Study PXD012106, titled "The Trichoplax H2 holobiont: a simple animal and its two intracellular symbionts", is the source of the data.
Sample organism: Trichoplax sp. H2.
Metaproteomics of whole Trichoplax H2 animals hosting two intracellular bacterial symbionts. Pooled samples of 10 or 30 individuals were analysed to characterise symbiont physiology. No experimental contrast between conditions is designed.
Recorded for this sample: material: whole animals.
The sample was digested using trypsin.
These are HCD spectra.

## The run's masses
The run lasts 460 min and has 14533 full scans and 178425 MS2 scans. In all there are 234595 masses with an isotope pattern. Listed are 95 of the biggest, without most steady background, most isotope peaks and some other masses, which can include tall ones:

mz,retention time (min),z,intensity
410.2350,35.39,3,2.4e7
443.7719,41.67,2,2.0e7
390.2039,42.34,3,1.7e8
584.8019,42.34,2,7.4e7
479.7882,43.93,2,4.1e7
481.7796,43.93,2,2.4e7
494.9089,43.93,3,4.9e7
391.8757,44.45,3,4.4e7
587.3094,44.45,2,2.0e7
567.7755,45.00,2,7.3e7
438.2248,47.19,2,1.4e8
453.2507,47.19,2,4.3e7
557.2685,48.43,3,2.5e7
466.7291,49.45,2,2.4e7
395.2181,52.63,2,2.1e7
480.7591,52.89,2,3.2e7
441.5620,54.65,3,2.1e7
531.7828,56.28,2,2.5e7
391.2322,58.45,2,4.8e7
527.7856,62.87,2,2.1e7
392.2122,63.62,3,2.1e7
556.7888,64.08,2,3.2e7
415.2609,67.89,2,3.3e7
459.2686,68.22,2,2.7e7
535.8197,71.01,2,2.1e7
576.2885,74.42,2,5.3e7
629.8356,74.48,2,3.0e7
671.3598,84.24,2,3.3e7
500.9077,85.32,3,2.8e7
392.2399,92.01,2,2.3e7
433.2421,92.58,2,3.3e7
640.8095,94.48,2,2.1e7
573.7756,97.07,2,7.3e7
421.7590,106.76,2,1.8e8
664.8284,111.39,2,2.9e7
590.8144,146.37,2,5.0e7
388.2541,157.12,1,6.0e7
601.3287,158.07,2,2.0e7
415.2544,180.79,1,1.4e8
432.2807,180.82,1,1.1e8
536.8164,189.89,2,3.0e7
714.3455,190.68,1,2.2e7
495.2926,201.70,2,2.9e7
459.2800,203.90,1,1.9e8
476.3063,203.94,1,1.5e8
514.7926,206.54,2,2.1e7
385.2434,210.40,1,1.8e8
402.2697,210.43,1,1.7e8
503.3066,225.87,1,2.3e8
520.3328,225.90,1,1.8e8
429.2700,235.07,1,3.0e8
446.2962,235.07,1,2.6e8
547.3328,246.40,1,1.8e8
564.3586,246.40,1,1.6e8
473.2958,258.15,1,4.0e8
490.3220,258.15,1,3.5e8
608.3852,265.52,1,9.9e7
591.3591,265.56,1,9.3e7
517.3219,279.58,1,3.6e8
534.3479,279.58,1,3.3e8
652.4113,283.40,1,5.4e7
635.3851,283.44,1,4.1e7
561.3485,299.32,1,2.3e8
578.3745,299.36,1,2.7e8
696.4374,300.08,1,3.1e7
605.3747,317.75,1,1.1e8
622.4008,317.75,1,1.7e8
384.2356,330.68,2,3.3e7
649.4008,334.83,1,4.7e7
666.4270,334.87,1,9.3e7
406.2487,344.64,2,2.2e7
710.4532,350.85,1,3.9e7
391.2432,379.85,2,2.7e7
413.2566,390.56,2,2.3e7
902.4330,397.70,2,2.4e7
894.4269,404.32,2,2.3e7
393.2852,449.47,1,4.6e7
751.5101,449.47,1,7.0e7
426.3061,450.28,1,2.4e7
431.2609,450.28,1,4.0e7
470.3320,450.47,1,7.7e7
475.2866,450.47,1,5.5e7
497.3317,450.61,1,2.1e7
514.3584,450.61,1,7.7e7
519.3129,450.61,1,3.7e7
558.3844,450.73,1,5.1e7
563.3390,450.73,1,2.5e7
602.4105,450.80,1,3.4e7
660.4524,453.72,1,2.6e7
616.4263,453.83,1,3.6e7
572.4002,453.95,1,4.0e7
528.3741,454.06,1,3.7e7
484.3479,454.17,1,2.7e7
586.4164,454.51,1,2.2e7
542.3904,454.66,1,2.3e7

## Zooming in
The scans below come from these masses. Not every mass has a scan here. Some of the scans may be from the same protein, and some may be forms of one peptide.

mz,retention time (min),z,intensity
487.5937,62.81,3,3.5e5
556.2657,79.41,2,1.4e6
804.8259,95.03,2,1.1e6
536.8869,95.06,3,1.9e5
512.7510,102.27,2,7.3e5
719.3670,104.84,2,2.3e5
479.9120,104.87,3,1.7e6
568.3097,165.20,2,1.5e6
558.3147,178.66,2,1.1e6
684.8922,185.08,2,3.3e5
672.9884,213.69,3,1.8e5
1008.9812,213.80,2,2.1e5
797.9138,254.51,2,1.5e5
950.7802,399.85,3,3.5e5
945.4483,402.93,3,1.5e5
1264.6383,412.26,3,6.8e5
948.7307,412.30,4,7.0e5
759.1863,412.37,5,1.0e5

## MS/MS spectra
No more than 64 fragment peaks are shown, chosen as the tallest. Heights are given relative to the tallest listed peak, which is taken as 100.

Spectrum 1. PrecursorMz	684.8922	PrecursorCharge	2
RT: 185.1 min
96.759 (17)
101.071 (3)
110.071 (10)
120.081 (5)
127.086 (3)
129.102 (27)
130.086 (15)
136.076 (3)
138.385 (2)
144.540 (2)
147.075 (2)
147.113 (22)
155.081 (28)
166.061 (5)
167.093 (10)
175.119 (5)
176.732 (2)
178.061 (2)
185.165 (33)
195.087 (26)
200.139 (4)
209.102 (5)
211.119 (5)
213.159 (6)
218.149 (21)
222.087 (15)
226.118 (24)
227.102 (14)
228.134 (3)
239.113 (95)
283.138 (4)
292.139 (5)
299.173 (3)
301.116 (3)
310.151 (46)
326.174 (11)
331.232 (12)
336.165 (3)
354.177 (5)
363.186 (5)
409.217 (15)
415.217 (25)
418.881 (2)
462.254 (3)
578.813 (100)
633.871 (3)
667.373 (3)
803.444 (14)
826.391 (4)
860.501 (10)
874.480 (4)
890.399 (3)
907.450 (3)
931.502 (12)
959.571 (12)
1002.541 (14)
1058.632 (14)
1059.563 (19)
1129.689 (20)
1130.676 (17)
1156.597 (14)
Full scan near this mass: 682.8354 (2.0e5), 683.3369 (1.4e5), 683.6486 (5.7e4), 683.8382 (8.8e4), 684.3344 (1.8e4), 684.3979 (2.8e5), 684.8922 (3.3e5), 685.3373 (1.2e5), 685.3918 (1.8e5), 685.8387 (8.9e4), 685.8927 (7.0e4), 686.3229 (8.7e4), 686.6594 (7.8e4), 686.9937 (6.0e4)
Peak assignments: 147.113 (y1) | 218.149 (y2) | 331.232 (y3) | 803.444 (y7) | 874.480 (y8) | 931.502 (y9) | 1002.541 (y10) | 1059.563 (y11) | 578.813 (y12^2) | 213.159 (b2) | 667.373 (b8) | 129.102 (y1-H2O) | 130.086 (y1-NH3) | 200.139 (y2-H2O) | 185.165 (a2) | 226.118 (internal PGA) | 283.138 (internal PGAG) | 354.177 (internal PGAGA) | 415.217 (internal ATEI)
Proposed peptides:
- LVPGAGATEIELAK - 99%
Protein: T-complex protein 1 subunit theta (TRIADDRAFT_25783, B3RYD2, Trichoplax adhaerens)

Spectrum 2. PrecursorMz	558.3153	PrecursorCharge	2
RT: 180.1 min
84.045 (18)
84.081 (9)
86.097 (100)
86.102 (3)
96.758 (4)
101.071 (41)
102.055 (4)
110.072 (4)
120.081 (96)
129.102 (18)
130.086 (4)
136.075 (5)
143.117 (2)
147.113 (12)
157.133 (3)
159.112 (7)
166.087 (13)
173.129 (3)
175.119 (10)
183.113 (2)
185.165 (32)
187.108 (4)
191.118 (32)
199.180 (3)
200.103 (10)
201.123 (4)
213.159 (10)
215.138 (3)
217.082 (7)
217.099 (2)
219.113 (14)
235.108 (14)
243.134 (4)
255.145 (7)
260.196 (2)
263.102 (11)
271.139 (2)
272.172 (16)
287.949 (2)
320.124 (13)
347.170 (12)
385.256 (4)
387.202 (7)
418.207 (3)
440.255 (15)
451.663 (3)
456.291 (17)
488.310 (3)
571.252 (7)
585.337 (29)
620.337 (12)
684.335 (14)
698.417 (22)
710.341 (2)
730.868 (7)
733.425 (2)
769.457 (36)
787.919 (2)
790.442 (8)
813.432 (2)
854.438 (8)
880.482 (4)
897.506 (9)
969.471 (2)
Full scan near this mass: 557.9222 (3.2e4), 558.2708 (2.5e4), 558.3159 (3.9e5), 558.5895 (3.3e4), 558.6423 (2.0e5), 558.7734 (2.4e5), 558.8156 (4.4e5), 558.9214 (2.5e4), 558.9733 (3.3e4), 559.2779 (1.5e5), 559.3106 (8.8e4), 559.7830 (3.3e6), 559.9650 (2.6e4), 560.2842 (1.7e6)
Peak assignments: 175.119 (y1) | 272.172 (y2) | 385.256 (y3) | 456.291 (y4) | 585.337 (y5) | 698.417 (y6) | 769.457 (y7) | 897.506 (y8) | 219.113 (b2) | 347.170 (b3) | 418.207 (b4) | 255.145 (y2-NH3) | 880.482 (y8-NH3) | 440.255 (y8-H2O^2) | 191.118 (a2) | 200.103 (internal AQ) | 215.138 (internal LE-CO) | 243.134 (internal LE) | 271.139 (internal AQA) | 84.045 (imm. E-H2O) | 86.097 (imm. L/I) | 101.071 (imm. Q) | 102.055 (imm. E) | 120.081 (imm. F)
Proposed peptides:
- FAQALEALPR - 99%
Protein: T-complex protein 1 subunit theta (TRIADDRAFT_25783, B3RYD2, Trichoplax adhaerens)
Likely also present: FDGILGM(ox)GYK, charge 2, m/z 558.77; its peaks: 147.113 (y1) | 263.102 (b2) | 320.124 (b3) | 571.252 (y5) | 684.335 (y6) | 854.438 (y8) | 969.471 (y9)

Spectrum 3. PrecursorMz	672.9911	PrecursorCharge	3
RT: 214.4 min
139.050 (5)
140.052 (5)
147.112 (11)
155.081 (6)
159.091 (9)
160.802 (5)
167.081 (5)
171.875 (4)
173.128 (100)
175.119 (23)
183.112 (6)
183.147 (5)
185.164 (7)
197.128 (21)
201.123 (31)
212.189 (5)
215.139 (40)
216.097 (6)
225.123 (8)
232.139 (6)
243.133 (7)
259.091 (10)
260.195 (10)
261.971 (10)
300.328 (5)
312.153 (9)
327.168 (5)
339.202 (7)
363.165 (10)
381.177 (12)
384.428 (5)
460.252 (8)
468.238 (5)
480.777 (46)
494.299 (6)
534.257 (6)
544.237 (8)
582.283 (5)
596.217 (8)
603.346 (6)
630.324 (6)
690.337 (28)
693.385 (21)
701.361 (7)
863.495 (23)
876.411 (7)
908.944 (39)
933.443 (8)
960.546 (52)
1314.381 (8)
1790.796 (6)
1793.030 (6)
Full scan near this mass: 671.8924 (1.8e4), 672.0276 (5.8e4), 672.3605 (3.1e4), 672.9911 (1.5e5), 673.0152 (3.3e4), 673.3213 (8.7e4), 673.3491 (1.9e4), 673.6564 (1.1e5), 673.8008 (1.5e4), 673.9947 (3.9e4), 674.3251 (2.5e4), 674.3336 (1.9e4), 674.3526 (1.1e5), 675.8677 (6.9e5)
Peak assignments: 147.112 (y1) | 260.195 (y2) | 494.299 (y4) | 693.385 (y6) | 863.495 (y8) | 960.546 (y9) | 480.777 (y9^2) | 243.133 (b2) | 225.123 (b2-H2O) | 312.153 (b3-H2O) | 215.139 (a2) | 339.202 (internal PGLA) | 363.165 (internal AQY) | 630.324 (internal PGLAQY)
Proposed peptides:
- EISSYSETC(cam)PGLAQYAIK - 90%
Protein: T-complex protein 1 subunit theta (TRIADDRAFT_25783, B3RYD2, Trichoplax adhaerens)

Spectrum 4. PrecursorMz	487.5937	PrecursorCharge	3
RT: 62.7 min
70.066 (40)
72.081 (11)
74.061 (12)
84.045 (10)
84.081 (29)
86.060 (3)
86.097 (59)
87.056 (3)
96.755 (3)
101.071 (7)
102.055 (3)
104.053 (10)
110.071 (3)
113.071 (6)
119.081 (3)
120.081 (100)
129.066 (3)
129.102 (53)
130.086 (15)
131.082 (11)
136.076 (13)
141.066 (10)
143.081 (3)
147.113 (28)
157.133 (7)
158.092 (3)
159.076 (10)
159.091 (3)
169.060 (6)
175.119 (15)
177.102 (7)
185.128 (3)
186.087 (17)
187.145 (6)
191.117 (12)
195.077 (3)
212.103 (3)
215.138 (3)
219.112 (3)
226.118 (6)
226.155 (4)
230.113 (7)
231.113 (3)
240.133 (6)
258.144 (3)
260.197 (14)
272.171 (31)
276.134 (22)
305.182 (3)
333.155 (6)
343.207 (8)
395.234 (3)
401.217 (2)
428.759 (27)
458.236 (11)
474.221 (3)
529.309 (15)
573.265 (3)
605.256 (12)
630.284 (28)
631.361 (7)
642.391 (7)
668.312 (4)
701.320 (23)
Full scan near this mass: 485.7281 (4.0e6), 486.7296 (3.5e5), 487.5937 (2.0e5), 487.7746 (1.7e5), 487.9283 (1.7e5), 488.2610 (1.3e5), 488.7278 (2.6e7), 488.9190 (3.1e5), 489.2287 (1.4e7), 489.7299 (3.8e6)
Peak assignments: 147.113 (y1) | 74.061 (y1^2) | 260.197 (y2) | 187.145 (y3^2) | 631.361 (y5) | 428.759 (y7^2) | 605.256 (b5) | 129.102 (y1-H2O) | 130.086 (y1-NH3) | 474.221 (internal TEKD) | 70.066 (imm. P) | 84.045 (imm. E-H2O) | 84.081 (imm. K-NH3) | 86.097 (imm. L/I) | 102.055 (imm. E) | 104.053 (imm. M)
Proposed peptides:
- MTEKDPKEEILK - 90%
Protein: EF-hand domain-containing protein (TRIADDRAFT_25393, B3RXF5, Trichoplax adhaerens)
Likely also present: ANFLKEPR, charge 2, m/z 487.77; its peaks: 175.119 (y1) | 186.087 (b2) | 272.171 (y2) | 333.155 (b3) | 401.217 (y3) | 529.309 (y4) | 642.391 (y5)

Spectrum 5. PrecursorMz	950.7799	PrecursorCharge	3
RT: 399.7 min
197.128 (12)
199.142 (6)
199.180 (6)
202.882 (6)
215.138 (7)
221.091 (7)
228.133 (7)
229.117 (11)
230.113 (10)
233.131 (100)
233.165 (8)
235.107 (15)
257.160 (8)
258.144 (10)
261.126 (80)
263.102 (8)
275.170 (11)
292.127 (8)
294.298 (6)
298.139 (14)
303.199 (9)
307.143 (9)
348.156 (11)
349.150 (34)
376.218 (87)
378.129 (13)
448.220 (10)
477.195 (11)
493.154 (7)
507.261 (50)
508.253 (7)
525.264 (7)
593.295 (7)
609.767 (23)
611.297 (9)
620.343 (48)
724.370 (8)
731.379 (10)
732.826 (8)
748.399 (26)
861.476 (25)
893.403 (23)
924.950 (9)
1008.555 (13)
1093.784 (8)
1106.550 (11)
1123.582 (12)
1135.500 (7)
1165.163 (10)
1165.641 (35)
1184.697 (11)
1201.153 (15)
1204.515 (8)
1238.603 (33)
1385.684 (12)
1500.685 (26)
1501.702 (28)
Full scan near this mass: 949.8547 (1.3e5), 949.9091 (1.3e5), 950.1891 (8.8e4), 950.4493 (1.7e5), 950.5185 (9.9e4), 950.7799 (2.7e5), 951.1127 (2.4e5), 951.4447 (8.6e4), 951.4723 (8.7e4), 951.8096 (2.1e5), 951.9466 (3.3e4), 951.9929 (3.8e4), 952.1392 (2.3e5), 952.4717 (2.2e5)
Peak assignments: 275.170 (y2) | 376.218 (y3) | 507.261 (y4) | 620.343 (y5) | 748.399 (y6) | 861.476 (y7) | 1008.555 (y8) | 1123.582 (y9) | 1238.603 (y10) | 1385.684 (y11) | 1500.685 (y12) | 261.126 (b2) | 348.156 (b3) | 477.195 (b4) | 1135.500 (b11) | 732.826 (b14^2) | 257.160 (y2-H2O) | 258.144 (y2-NH3) | 731.379 (y6-NH3) | 1106.550 (y9-NH3) | 611.297 (y10-NH3^2) | 197.128 (b2-CH4SO) | 609.767 (b12-H2O^2) | 233.131 (a2) | 215.138 (internal TI) | 229.117 (internal EV) | 230.113 (internal TQ) | 235.107 (internal DF-CO) | 263.102 (internal DF) | 378.129 (internal DFD) | 493.154 (internal DFDD)
Proposed peptides:
- M(ox)LSEVDKDGSGTIDFDDFLQLMTQK with an M+1 precursor - 99%
Protein: EF-hand domain-containing protein (TRIADDRAFT_25393, B3RXF5, Trichoplax adhaerens)

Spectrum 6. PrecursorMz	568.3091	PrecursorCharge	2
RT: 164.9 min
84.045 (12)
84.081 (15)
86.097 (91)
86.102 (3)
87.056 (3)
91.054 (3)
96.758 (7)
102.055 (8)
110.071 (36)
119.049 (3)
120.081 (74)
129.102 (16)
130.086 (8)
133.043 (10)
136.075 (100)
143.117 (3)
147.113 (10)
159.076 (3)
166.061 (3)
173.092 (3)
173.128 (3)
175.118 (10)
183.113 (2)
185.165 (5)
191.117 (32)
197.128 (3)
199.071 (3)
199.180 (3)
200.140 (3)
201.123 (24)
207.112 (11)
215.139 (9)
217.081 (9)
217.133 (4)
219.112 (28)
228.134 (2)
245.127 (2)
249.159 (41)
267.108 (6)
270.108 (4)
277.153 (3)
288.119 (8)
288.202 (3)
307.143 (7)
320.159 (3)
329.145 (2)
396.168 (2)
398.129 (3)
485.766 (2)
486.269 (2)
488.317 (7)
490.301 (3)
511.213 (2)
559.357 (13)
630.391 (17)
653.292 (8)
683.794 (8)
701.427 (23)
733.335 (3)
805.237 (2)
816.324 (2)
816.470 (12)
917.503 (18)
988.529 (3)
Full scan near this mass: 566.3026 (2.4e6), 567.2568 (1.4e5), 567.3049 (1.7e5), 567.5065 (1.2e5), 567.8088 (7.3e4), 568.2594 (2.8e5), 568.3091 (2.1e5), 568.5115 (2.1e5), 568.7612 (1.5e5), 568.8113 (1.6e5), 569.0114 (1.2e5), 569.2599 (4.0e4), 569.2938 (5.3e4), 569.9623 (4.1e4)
Peak assignments: 175.118 (y1) | 288.202 (y2) | 488.317 (y4) | 559.357 (y5) | 630.391 (y6) | 701.427 (y7) | 917.503 (y9) | 988.529 (y10) | 219.112 (b2) | 320.159 (b3) | 485.766 (y10-H2O^2) | 191.117 (a2) | 173.092 (internal AT) | 173.128 (internal TV-CO) | 183.113 (internal TV-H2O) | 199.071 (internal TD-H2O) | 201.123 (internal TV) | 217.081 (internal TD) | 270.108 (internal ATD-H2O) | 288.119 (internal ATD) | 329.145 (internal DAAA) | 86.097 (imm. L/I) | 120.081 (imm. F) | 486.269 (y10-H2O^2 M+1)
Proposed peptides:
- FATDAAATVLR - 99%
Protein: T-complex protein 1 subunit theta (TRIADDRAFT_25783, B3RYD2, Trichoplax adhaerens)

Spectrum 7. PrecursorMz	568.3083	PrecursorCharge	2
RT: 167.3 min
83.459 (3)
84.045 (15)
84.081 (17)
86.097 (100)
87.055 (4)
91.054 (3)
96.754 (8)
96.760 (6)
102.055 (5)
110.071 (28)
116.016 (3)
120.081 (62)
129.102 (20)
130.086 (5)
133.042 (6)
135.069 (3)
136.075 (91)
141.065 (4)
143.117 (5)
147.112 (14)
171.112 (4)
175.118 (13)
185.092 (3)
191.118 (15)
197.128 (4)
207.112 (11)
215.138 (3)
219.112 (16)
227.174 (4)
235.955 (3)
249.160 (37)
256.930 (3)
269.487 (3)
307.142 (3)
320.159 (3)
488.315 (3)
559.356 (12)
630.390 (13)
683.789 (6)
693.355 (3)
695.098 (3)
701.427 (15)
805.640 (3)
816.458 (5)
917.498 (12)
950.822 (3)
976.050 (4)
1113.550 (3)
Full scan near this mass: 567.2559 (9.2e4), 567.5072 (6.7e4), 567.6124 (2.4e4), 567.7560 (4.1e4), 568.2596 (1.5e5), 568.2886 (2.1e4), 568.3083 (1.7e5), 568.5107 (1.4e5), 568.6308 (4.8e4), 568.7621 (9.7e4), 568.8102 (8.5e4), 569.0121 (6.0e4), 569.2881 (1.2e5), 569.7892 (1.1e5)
The same precursor as scan 6, but 2 min later. Recurring here: scan 6's b2, b3, y1, y4, y5, y6, y7 and y9.
Peak assignments: 175.118 (y1) | 488.315 (y4) | 559.356 (y5) | 630.390 (y6) | 701.427 (y7) | 816.458 (y8) | 917.498 (y9) | 219.112 (b2) | 320.159 (b3) | 191.118 (a2) | 86.097 (imm. L/I) | 120.081 (imm. F)
Proposed peptides:
- FATDAAATVLR - 99%
Protein: T-complex protein 1 subunit theta (TRIADDRAFT_25783, B3RYD2, Trichoplax adhaerens)

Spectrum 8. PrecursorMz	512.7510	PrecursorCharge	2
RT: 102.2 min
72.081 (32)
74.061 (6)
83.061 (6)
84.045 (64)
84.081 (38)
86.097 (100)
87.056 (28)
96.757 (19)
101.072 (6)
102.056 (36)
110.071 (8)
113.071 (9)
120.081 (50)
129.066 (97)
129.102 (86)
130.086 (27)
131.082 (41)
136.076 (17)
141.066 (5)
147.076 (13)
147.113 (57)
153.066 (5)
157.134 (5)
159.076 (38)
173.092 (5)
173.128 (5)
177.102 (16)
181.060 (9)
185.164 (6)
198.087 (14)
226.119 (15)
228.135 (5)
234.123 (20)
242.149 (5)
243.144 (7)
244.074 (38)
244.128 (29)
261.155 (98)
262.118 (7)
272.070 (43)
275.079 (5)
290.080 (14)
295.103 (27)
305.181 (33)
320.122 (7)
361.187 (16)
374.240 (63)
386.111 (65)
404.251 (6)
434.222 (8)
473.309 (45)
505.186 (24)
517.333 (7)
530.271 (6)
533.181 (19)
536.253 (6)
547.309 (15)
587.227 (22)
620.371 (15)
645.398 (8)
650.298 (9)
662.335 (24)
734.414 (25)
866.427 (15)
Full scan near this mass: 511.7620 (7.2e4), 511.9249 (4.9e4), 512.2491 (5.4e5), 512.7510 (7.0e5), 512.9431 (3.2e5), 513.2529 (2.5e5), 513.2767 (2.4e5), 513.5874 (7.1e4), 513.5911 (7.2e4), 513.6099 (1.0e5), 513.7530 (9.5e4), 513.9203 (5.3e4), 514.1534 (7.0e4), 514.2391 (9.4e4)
Peak assignments: 147.113 (y1) | 305.181 (y3) | 434.222 (y4) | 547.309 (y5) | 662.335 (y6) | 866.427 (y8) | 159.076 (b2) | 129.102 (y1-H2O) | 130.086 (y1-NH3) | 141.066 (b2-H2O) | 198.087 (b3-H2O) | 131.082 (a2) | 320.122 (internal GFD) | 74.061 (imm. T) | 84.045 (imm. E-H2O) | 84.081 (imm. K-NH3) | 86.097 (imm. L/I) | 102.056 (imm. E) | 120.081 (imm. F)
Proposed peptides:
- ASGFDIETGK - 98%
Protein: T-complex protein 1 subunit theta (TRIADDRAFT_25783, B3RYD2, Trichoplax adhaerens)

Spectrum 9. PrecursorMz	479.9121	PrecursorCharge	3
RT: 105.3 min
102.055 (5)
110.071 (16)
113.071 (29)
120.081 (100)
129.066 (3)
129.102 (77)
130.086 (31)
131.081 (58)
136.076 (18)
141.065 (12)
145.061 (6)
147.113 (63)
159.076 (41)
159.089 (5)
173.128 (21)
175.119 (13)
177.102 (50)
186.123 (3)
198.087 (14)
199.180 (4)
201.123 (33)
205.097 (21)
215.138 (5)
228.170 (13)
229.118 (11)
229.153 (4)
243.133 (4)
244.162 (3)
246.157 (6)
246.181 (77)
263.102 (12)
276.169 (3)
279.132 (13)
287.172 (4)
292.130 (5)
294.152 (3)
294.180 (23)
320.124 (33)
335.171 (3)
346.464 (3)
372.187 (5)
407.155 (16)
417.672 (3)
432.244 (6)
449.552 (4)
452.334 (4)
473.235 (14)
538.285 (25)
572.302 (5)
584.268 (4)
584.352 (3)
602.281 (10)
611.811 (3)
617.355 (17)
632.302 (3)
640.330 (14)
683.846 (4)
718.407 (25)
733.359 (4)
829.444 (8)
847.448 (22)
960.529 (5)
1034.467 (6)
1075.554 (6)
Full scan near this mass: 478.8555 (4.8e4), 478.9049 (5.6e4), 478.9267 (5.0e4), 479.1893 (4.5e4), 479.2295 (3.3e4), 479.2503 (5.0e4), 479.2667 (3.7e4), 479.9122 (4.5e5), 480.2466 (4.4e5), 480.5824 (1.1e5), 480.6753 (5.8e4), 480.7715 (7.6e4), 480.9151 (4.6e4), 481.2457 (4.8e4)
Relative to scan 8, this peptide measures about 413.23 Da heavier. The peaks in common include that scan's b2 and y1. Shifted by that mass: that scan's y3 to 718.407 (y7 here), y4 to 847.448 (y8 here), y5 to 960.529 (y9 here), y6 to 1075.554 (y10 here).
Peak assignments: 147.113 (y1) | 246.181 (y2) | 432.244 (y4) | 617.355 (y6) | 718.407 (y7) | 847.448 (y8) | 960.529 (y9) | 1075.554 (y10) | 538.285 (y10^2) | 611.811 (y11^2) | 640.330 (y12^2) | 683.846 (y13^2) | 159.076 (b2) | 129.102 (y1-H2O) | 130.086 (y1-NH3) | 228.170 (y2-H2O) | 229.153 (y2-NH3) | 829.444 (y8-H2O) | 141.065 (b2-H2O) | 198.087 (b3-H2O) | 131.081 (a2) | 145.061 (internal SG) | 177.102 (internal GF-CO) | 186.123 (internal GK) | 201.123 (internal DI-CO) | 205.097 (internal GF) | 215.138 (internal IE-CO) | 229.118 (internal DI) | 243.133 (internal IE) | 263.102 (internal FD) | 287.172 (internal TGK) | 292.130 (internal SGF) | 320.124 (internal GFD) | 372.187 (internal GKAD) | 407.155 (internal SGFD) | 102.055 (imm. E) | 120.081 (imm. F)
Proposed peptides:
- ASGFDIETGKADVK - 99%
Protein: T-complex protein 1 subunit theta (TRIADDRAFT_25783, B3RYD2, Trichoplax adhaerens)

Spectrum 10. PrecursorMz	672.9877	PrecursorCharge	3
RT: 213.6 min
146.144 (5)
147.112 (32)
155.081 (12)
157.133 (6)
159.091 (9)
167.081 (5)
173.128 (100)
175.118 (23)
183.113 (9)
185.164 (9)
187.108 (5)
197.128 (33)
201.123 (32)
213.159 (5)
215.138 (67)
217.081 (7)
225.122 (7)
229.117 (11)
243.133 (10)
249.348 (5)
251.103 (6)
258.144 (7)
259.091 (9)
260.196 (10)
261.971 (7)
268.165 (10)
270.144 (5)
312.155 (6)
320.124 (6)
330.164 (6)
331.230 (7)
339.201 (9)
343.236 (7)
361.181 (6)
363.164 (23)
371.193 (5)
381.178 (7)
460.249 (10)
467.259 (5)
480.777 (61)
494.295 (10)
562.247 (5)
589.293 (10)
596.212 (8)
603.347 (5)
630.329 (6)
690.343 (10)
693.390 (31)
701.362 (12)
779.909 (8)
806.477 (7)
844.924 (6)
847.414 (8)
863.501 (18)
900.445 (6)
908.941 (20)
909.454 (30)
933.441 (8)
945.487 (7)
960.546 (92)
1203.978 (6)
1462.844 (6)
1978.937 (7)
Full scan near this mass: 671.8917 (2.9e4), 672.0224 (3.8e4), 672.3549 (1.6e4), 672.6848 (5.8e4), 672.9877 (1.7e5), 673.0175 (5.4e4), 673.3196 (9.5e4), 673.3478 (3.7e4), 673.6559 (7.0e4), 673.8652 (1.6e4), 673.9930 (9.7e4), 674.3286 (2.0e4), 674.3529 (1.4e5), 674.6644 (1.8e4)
The same precursor as scan 3. Shared peaks include that scan's b2, y1, y2, y4, y6, y8, y9 and y9^2.
Peak assignments: 147.112 (y1) | 260.196 (y2) | 331.230 (y3) | 494.295 (y4) | 693.390 (y6) | 806.477 (y7) | 863.501 (y8) | 960.546 (y9) | 480.777 (y9^2) | 243.133 (b2) | 330.164 (b3) | 225.122 (b2-H2O) | 312.155 (b3-H2O) | 562.247 (b5-H2O) | 215.138 (a2) | 268.165 (internal PGL) | 339.201 (internal PGLA) | 363.164 (internal AQY) | 467.259 (internal PGLAQ)
Proposed peptides:
- EISSYSETC(cam)PGLAQYAIK - 99%
Protein: T-complex protein 1 subunit theta (TRIADDRAFT_25783, B3RYD2, Trichoplax adhaerens)

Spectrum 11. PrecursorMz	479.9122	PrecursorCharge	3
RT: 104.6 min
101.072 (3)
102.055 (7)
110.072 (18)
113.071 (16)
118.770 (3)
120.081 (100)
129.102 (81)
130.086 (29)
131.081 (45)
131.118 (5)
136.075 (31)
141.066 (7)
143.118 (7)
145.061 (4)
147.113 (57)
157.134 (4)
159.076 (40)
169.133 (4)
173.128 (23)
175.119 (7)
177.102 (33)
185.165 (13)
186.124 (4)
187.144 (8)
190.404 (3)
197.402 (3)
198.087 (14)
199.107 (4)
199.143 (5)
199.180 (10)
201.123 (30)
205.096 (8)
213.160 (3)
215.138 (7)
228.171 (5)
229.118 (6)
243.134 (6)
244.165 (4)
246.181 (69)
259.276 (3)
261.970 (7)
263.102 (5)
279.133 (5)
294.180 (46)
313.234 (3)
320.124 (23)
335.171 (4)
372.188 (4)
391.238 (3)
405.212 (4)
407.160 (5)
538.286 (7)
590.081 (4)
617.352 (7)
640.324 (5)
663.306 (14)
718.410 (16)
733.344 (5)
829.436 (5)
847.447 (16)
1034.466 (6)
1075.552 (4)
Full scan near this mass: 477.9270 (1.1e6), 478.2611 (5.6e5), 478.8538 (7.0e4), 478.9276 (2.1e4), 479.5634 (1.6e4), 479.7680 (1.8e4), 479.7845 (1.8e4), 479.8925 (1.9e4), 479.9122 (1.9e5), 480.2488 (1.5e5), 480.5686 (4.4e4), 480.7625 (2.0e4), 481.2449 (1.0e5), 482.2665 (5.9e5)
Same precursor as scan 9. Recurring here: that scan's y1, y2, y6, y7, y8, y10, y10^2 and y12^2.
Peak assignments: 147.113 (y1) | 246.181 (y2) | 617.352 (y6) | 718.410 (y7) | 847.447 (y8) | 1075.552 (y10) | 538.286 (y10^2) | 640.324 (y12^2) | 159.076 (b2) | 129.102 (y1-H2O) | 130.086 (y1-NH3) | 228.171 (y2-H2O) | 829.436 (y8-H2O) | 141.066 (b2-H2O) | 198.087 (b3-H2O) | 131.081 (a2) | 145.061 (internal SG) | 177.102 (internal GF-CO) | 186.124 (internal GK) | 201.123 (internal DI-CO) | 205.096 (internal GF) | 215.138 (internal IE-CO) | 229.118 (internal DI) | 243.134 (internal IE) | 263.102 (internal FD) | 320.124 (internal GFD) | 372.188 (internal GKAD) | 102.055 (imm. E) | 120.081 (imm. F)
Proposed peptides:
- ASGFDIETGKADVK - 99%
Protein: T-complex protein 1 subunit theta (TRIADDRAFT_25783, B3RYD2, Trichoplax adhaerens)

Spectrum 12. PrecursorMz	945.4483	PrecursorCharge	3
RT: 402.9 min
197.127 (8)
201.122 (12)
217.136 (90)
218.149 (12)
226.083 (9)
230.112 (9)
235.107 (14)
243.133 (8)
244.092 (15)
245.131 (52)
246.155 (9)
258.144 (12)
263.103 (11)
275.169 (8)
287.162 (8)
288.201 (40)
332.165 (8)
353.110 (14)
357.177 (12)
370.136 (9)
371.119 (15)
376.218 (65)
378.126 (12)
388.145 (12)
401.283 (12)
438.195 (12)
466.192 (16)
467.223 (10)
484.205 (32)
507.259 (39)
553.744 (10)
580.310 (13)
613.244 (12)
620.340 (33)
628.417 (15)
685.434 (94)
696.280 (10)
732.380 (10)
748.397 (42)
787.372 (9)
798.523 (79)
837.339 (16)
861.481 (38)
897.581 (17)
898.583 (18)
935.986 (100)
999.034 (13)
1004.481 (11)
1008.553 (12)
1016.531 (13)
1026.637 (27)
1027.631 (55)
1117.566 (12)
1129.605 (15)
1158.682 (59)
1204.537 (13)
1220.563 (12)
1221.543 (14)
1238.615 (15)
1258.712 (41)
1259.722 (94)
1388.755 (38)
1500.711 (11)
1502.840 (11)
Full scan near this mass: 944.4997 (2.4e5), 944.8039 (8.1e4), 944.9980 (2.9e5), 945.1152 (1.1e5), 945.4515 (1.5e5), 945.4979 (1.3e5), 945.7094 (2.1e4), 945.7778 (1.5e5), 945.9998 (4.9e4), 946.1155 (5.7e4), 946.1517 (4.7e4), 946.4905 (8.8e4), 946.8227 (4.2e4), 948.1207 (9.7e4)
Peak assignments: 275.169 (y2) | 376.218 (y3) | 507.259 (y4) | 620.340 (y5) | 748.397 (y6) | 861.481 (y7) | 1008.553 (y8) | 1238.615 (y10) | 1500.711 (y12) | 245.131 (b2) | 332.165 (b3) | 1220.563 (b12) | 258.144 (y2-NH3) | 217.136 (a2) | 378.126 (internal DFD)
Proposed peptides:
- MLSEVDKDGSGTIDFDDFLQLMTQK with an M+1 precursor - 99%
Protein: EF-hand domain-containing protein (TRIADDRAFT_25393, B3RXF5, Trichoplax adhaerens)

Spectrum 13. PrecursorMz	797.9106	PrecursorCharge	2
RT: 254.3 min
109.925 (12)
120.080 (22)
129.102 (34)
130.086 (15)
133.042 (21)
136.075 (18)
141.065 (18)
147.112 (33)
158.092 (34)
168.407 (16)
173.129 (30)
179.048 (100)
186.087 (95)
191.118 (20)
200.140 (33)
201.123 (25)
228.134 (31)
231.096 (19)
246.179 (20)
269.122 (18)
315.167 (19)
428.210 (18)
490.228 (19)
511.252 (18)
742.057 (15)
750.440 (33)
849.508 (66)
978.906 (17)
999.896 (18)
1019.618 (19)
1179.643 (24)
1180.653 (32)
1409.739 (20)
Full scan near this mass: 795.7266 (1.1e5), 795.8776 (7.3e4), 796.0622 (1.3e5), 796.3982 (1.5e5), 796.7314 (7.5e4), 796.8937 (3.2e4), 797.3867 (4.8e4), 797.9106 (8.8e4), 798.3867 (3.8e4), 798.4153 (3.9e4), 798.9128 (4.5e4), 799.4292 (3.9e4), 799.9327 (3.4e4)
Peak assignments: 147.112 (y1) | 246.179 (y2) | 750.440 (y6) | 849.508 (y7) | 1019.618 (y9) | 1179.643 (y10) | 1409.739 (y12) | 186.087 (b2) | 129.102 (y1-H2O) | 130.086 (y1-NH3) | 269.122 (b3-H2O) | 158.092 (a2) | 231.096 (internal TE) | 133.042 (imm. C(cam)) | 136.075 (imm. Y) | 1180.653 (y10 M+1)
Proposed peptides:
- NATEC(cam)GIVDLYLVK - 99%
Protein: T-complex protein 1 subunit theta (TRIADDRAFT_25783, B3RYD2, Trichoplax adhaerens)

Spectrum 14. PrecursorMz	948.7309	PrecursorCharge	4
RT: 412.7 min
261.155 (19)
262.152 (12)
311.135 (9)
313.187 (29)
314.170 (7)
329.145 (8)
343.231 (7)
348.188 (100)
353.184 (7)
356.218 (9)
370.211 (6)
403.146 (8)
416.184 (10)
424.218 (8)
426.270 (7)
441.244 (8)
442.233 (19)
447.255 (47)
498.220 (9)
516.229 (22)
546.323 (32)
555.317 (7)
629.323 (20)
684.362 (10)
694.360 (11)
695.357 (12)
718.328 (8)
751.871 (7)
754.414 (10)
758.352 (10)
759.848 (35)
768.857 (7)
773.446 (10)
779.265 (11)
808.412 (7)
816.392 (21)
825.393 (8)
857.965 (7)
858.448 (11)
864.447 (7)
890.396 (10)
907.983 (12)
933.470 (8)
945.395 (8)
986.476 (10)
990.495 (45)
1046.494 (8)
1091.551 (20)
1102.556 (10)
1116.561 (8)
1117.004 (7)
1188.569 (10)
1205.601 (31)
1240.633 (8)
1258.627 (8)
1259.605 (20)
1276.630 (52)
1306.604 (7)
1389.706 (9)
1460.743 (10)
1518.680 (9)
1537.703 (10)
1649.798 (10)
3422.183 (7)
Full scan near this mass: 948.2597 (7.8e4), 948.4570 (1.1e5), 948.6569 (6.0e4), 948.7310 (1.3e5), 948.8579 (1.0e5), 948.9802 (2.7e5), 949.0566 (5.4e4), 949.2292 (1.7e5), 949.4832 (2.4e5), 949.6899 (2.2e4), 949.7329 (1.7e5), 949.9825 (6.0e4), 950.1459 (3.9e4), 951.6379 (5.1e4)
Peak assignments: 261.155 (y3) | 348.188 (y4) | 447.255 (y5) | 546.323 (y6) | 773.446 (y8) | 933.470 (y9) | 990.495 (y10) | 1091.551 (y11) | 1205.601 (y12) | 1276.630 (y13) | 1389.706 (y14) | 695.357 (y14^2) | 1460.743 (y15) | 403.146 (b4) | 516.229 (b5) | 629.323 (b6) | 758.352 (b7) | 1306.604 (b12) | 718.328 (b13^2) | 768.857 (b14^2) | 1649.798 (b15) | 825.393 (b15^2) | 1102.556 (b20^2) | 1258.627 (b23^2) | 1188.569 (y12-NH3) | 1259.605 (y13-NH3) | 498.220 (b5-H2O) | 1518.680 (b14-H2O) | 759.848 (b14-H2O^2) | 816.392 (b15-H2O^2) | 311.135 (internal EAQ-H2O) | 313.187 (internal AQI) | 314.170 (internal LEA) | 329.145 (internal EAQ) | 356.218 (internal ELL) | 426.270 (internal IQAI) | 441.244 (internal AQIQ)
Proposed peptides:
- SADELLEFSKGEETILEAQIQAIANTGC(cam)NIVVSGGK - 99%
Protein: T-complex protein 1 subunit theta (TRIADDRAFT_25783, B3RYD2, Trichoplax adhaerens)

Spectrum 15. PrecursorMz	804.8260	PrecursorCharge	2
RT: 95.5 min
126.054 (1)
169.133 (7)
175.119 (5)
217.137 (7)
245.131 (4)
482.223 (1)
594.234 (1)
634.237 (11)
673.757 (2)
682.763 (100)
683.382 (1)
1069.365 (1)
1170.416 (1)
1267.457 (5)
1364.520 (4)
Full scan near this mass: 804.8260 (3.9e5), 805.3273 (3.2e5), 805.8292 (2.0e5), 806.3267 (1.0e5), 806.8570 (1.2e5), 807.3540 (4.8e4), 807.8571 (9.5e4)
Peak assignments: 175.119 (y1) | 594.234 (y5) | 1069.365 (y9) | 1170.416 (y10) | 1267.457 (y11) | 634.237 (y11^2) | 1364.520 (y12) | 682.763 (y12^2) | 245.131 (b2) | 673.757 (y12-H2O^2) | 217.137 (a2) | 482.223 (internal PPTAD)
Proposed peptides:
- IMPPTADEC(cam)GSC(cam)DR - 90%
Protein: T-complex protein 1 subunit theta (TRIADDRAFT_25783, B3RYD2, Trichoplax adhaerens)

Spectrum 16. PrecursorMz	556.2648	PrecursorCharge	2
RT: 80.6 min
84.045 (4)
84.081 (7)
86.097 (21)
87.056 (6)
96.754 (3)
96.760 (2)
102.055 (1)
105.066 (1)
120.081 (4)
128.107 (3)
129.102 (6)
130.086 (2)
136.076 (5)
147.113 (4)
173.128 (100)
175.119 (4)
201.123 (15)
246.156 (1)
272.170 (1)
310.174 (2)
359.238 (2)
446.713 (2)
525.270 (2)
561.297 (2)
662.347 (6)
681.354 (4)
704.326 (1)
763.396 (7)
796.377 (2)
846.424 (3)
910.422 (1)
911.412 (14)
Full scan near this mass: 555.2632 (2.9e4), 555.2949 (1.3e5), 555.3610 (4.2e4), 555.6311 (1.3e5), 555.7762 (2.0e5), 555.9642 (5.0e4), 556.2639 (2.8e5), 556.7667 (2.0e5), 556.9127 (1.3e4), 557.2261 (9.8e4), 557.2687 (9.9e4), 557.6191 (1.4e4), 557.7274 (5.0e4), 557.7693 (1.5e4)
Peak assignments: 147.113 (y1) | 310.174 (y2) | 525.270 (y4) | 681.354 (y6) | 796.377 (y7) | 911.412 (y8) | 201.123 (b2) | 129.102 (y1-H2O) | 130.086 (y1-NH3) | 173.128 (a2) | 84.081 (imm. K-NH3) | 86.097 (imm. L/I) | 87.056 (imm. N) | 136.076 (imm. Y)
Proposed peptides:
- SIDDGVNTYK - 99%
Protein: T-complex protein 1 subunit theta (TRIADDRAFT_25783, B3RYD2, Trichoplax adhaerens)
Likely also present: SIM(ox)TTSDIAR, charge 2, m/z 555.78; its peaks: 175.119 (y1) | 246.156 (y2) | 359.238 (y3) | 561.297 (y5) | 662.347 (y6) | 763.396 (y7) | 910.422 (y8)

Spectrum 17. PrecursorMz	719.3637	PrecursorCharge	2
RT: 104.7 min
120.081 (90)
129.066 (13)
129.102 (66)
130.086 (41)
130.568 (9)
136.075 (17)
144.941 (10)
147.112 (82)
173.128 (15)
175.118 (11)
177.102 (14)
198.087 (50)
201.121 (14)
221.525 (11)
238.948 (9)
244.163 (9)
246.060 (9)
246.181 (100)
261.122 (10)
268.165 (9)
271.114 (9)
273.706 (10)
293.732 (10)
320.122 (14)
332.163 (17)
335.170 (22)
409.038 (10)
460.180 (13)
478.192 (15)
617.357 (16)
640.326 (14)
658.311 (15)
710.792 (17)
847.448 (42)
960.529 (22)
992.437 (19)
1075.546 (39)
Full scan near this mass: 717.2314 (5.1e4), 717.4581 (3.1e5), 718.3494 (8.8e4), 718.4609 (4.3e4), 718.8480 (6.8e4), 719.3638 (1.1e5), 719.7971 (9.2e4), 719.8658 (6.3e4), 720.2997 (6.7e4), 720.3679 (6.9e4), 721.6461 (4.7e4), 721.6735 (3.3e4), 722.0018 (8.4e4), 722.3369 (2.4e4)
The same neutral mass as scan 9, in a different charge state. Recurring here: that scan's y1, y2, y6, y8, y9, y10 and y12^2.
Peak assignments: 147.112 (y1) | 246.181 (y2) | 617.357 (y6) | 847.448 (y8) | 960.529 (y9) | 1075.546 (y10) | 640.326 (y12^2) | 478.192 (b5) | 129.102 (y1-H2O) | 130.086 (y1-NH3) | 198.087 (b3-H2O) | 460.180 (b5-H2O) | 320.122 (internal GFD) | 120.081 (imm. F)
Proposed peptides:
- ASGFDIETGKADVK - 99%
Protein: T-complex protein 1 subunit theta (TRIADDRAFT_25783, B3RYD2, Trichoplax adhaerens)

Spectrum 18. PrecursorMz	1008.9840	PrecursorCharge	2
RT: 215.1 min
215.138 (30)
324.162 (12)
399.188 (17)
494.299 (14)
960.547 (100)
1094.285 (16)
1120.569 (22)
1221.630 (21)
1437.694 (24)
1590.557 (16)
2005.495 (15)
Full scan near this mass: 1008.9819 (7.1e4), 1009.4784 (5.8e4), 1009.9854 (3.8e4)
Peak assignments: 494.299 (y4) | 960.547 (y9) | 1120.569 (y10) | 1221.630 (y11) | 1437.694 (y13) | 399.188 (b4-H2O) | 215.138 (a2)
Proposed peptides:
- EISSYSETC(cam)PGLAQYAIK - 90%
Protein: T-complex protein 1 subunit theta (TRIADDRAFT_25783, B3RYD2, Trichoplax adhaerens)

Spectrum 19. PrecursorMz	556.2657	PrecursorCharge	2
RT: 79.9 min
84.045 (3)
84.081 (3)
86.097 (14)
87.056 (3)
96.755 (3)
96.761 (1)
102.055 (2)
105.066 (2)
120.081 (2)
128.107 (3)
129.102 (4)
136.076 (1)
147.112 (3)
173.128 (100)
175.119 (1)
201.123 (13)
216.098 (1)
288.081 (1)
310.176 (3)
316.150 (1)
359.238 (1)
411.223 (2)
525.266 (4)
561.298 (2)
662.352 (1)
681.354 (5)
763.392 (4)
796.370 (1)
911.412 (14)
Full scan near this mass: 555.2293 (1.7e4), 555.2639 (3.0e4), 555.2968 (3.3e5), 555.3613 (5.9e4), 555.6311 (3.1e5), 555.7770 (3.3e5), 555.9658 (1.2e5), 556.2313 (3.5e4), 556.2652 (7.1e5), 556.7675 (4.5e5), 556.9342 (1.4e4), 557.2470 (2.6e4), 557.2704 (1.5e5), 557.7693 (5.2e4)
The same precursor as scan 16. The peaks in common include scan 16's b2, y1, y2, y4, y6 and y8.
Peak assignments: 147.112 (y1) | 310.176 (y2) | 411.223 (y3) | 525.266 (y4) | 681.354 (y6) | 911.412 (y8) | 201.123 (b2) | 316.150 (b3) | 129.102 (y1-H2O) | 173.128 (a2) | 216.098 (internal NT) | 288.081 (internal DDG) | 84.081 (imm. K-NH3) | 86.097 (imm. L/I) | 87.056 (imm. N) | 136.076 (imm. Y)
Proposed peptides:
- SIDDGVNTYK - 99%
Protein: T-complex protein 1 subunit theta (TRIADDRAFT_25783, B3RYD2, Trichoplax adhaerens)

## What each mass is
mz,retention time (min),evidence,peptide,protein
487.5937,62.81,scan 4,MTEKDPKEEILK,EF-hand domain-containing protein (B3RXF5)
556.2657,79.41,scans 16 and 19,SIDDGVNTYK,T-complex protein 1 subunit theta (B3RYD2)
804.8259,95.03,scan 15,IMPPTADEC(cam)GSC(cam)DR,T-complex protein 1 subunit theta (B3RYD2)
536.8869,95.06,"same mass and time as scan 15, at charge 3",IMPPTADEC(cam)GSC(cam)DR,T-complex protein 1 subunit theta (B3RYD2)
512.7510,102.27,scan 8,ASGFDIETGK,T-complex protein 1 subunit theta (B3RYD2)
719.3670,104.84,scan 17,ASGFDIETGKADVK,T-complex protein 1 subunit theta (B3RYD2)
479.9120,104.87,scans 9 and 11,ASGFDIETGKADVK,T-complex protein 1 subunit theta (B3RYD2)
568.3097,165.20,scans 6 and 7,FATDAAATVLR,T-complex protein 1 subunit theta (B3RYD2)
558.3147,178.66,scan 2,FAQALEALPR,T-complex protein 1 subunit theta (B3RYD2)
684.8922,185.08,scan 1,LVPGAGATEIELAK,T-complex protein 1 subunit theta (B3RYD2)
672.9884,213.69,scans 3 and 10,EISSYSETC(cam)PGLAQYAIK,T-complex protein 1 subunit theta (B3RYD2)
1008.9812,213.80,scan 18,EISSYSETC(cam)PGLAQYAIK,T-complex protein 1 subunit theta (B3RYD2)
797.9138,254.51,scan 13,NATEC(cam)GIVDLYLVK,T-complex protein 1 subunit theta (B3RYD2)
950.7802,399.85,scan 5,M(ox)LSEVDKDGSGTIDFDDFLQLMTQK with an M+1 precursor,EF-hand domain-containing protein (B3RXF5)
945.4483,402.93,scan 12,MLSEVDKDGSGTIDFDDFLQLMTQK with an M+1 precursor,EF-hand domain-containing protein (B3RXF5)
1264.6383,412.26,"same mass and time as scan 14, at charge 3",SADELLEFSKGEETILEAQIQAIANTGC(cam)NIVVSGGK,T-complex protein 1 subunit theta (B3RYD2)
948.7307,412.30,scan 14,SADELLEFSKGEETILEAQIQAIANTGC(cam)NIVVSGGK,T-complex protein 1 subunit theta (B3RYD2)
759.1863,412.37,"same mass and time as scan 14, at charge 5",SADELLEFSKGEETILEAQIQAIANTGC(cam)NIVVSGGK,T-complex protein 1 subunit theta (B3RYD2)

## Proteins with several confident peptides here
- Scans 1, 2, 3, 6, 7, 8, 9, 10, 11, 13, 14, 15, 16, 17, 18 and 19: 10 peptides of T-complex protein 1 subunit theta (TRIADDRAFT_25783, B3RYD2, Trichoplax adhaerens). These scans cover residues 262-297, 337-350, 391-400, 408-439, 441-450, 477-504 and 510-520 of its 544 residues.
- Scans 4, 5 and 12: 2 peptides of EF-hand domain-containing protein (TRIADDRAFT_25393, B3RXF5, Trichoplax adhaerens). These scans cover residues 57-93 of its 157 residues.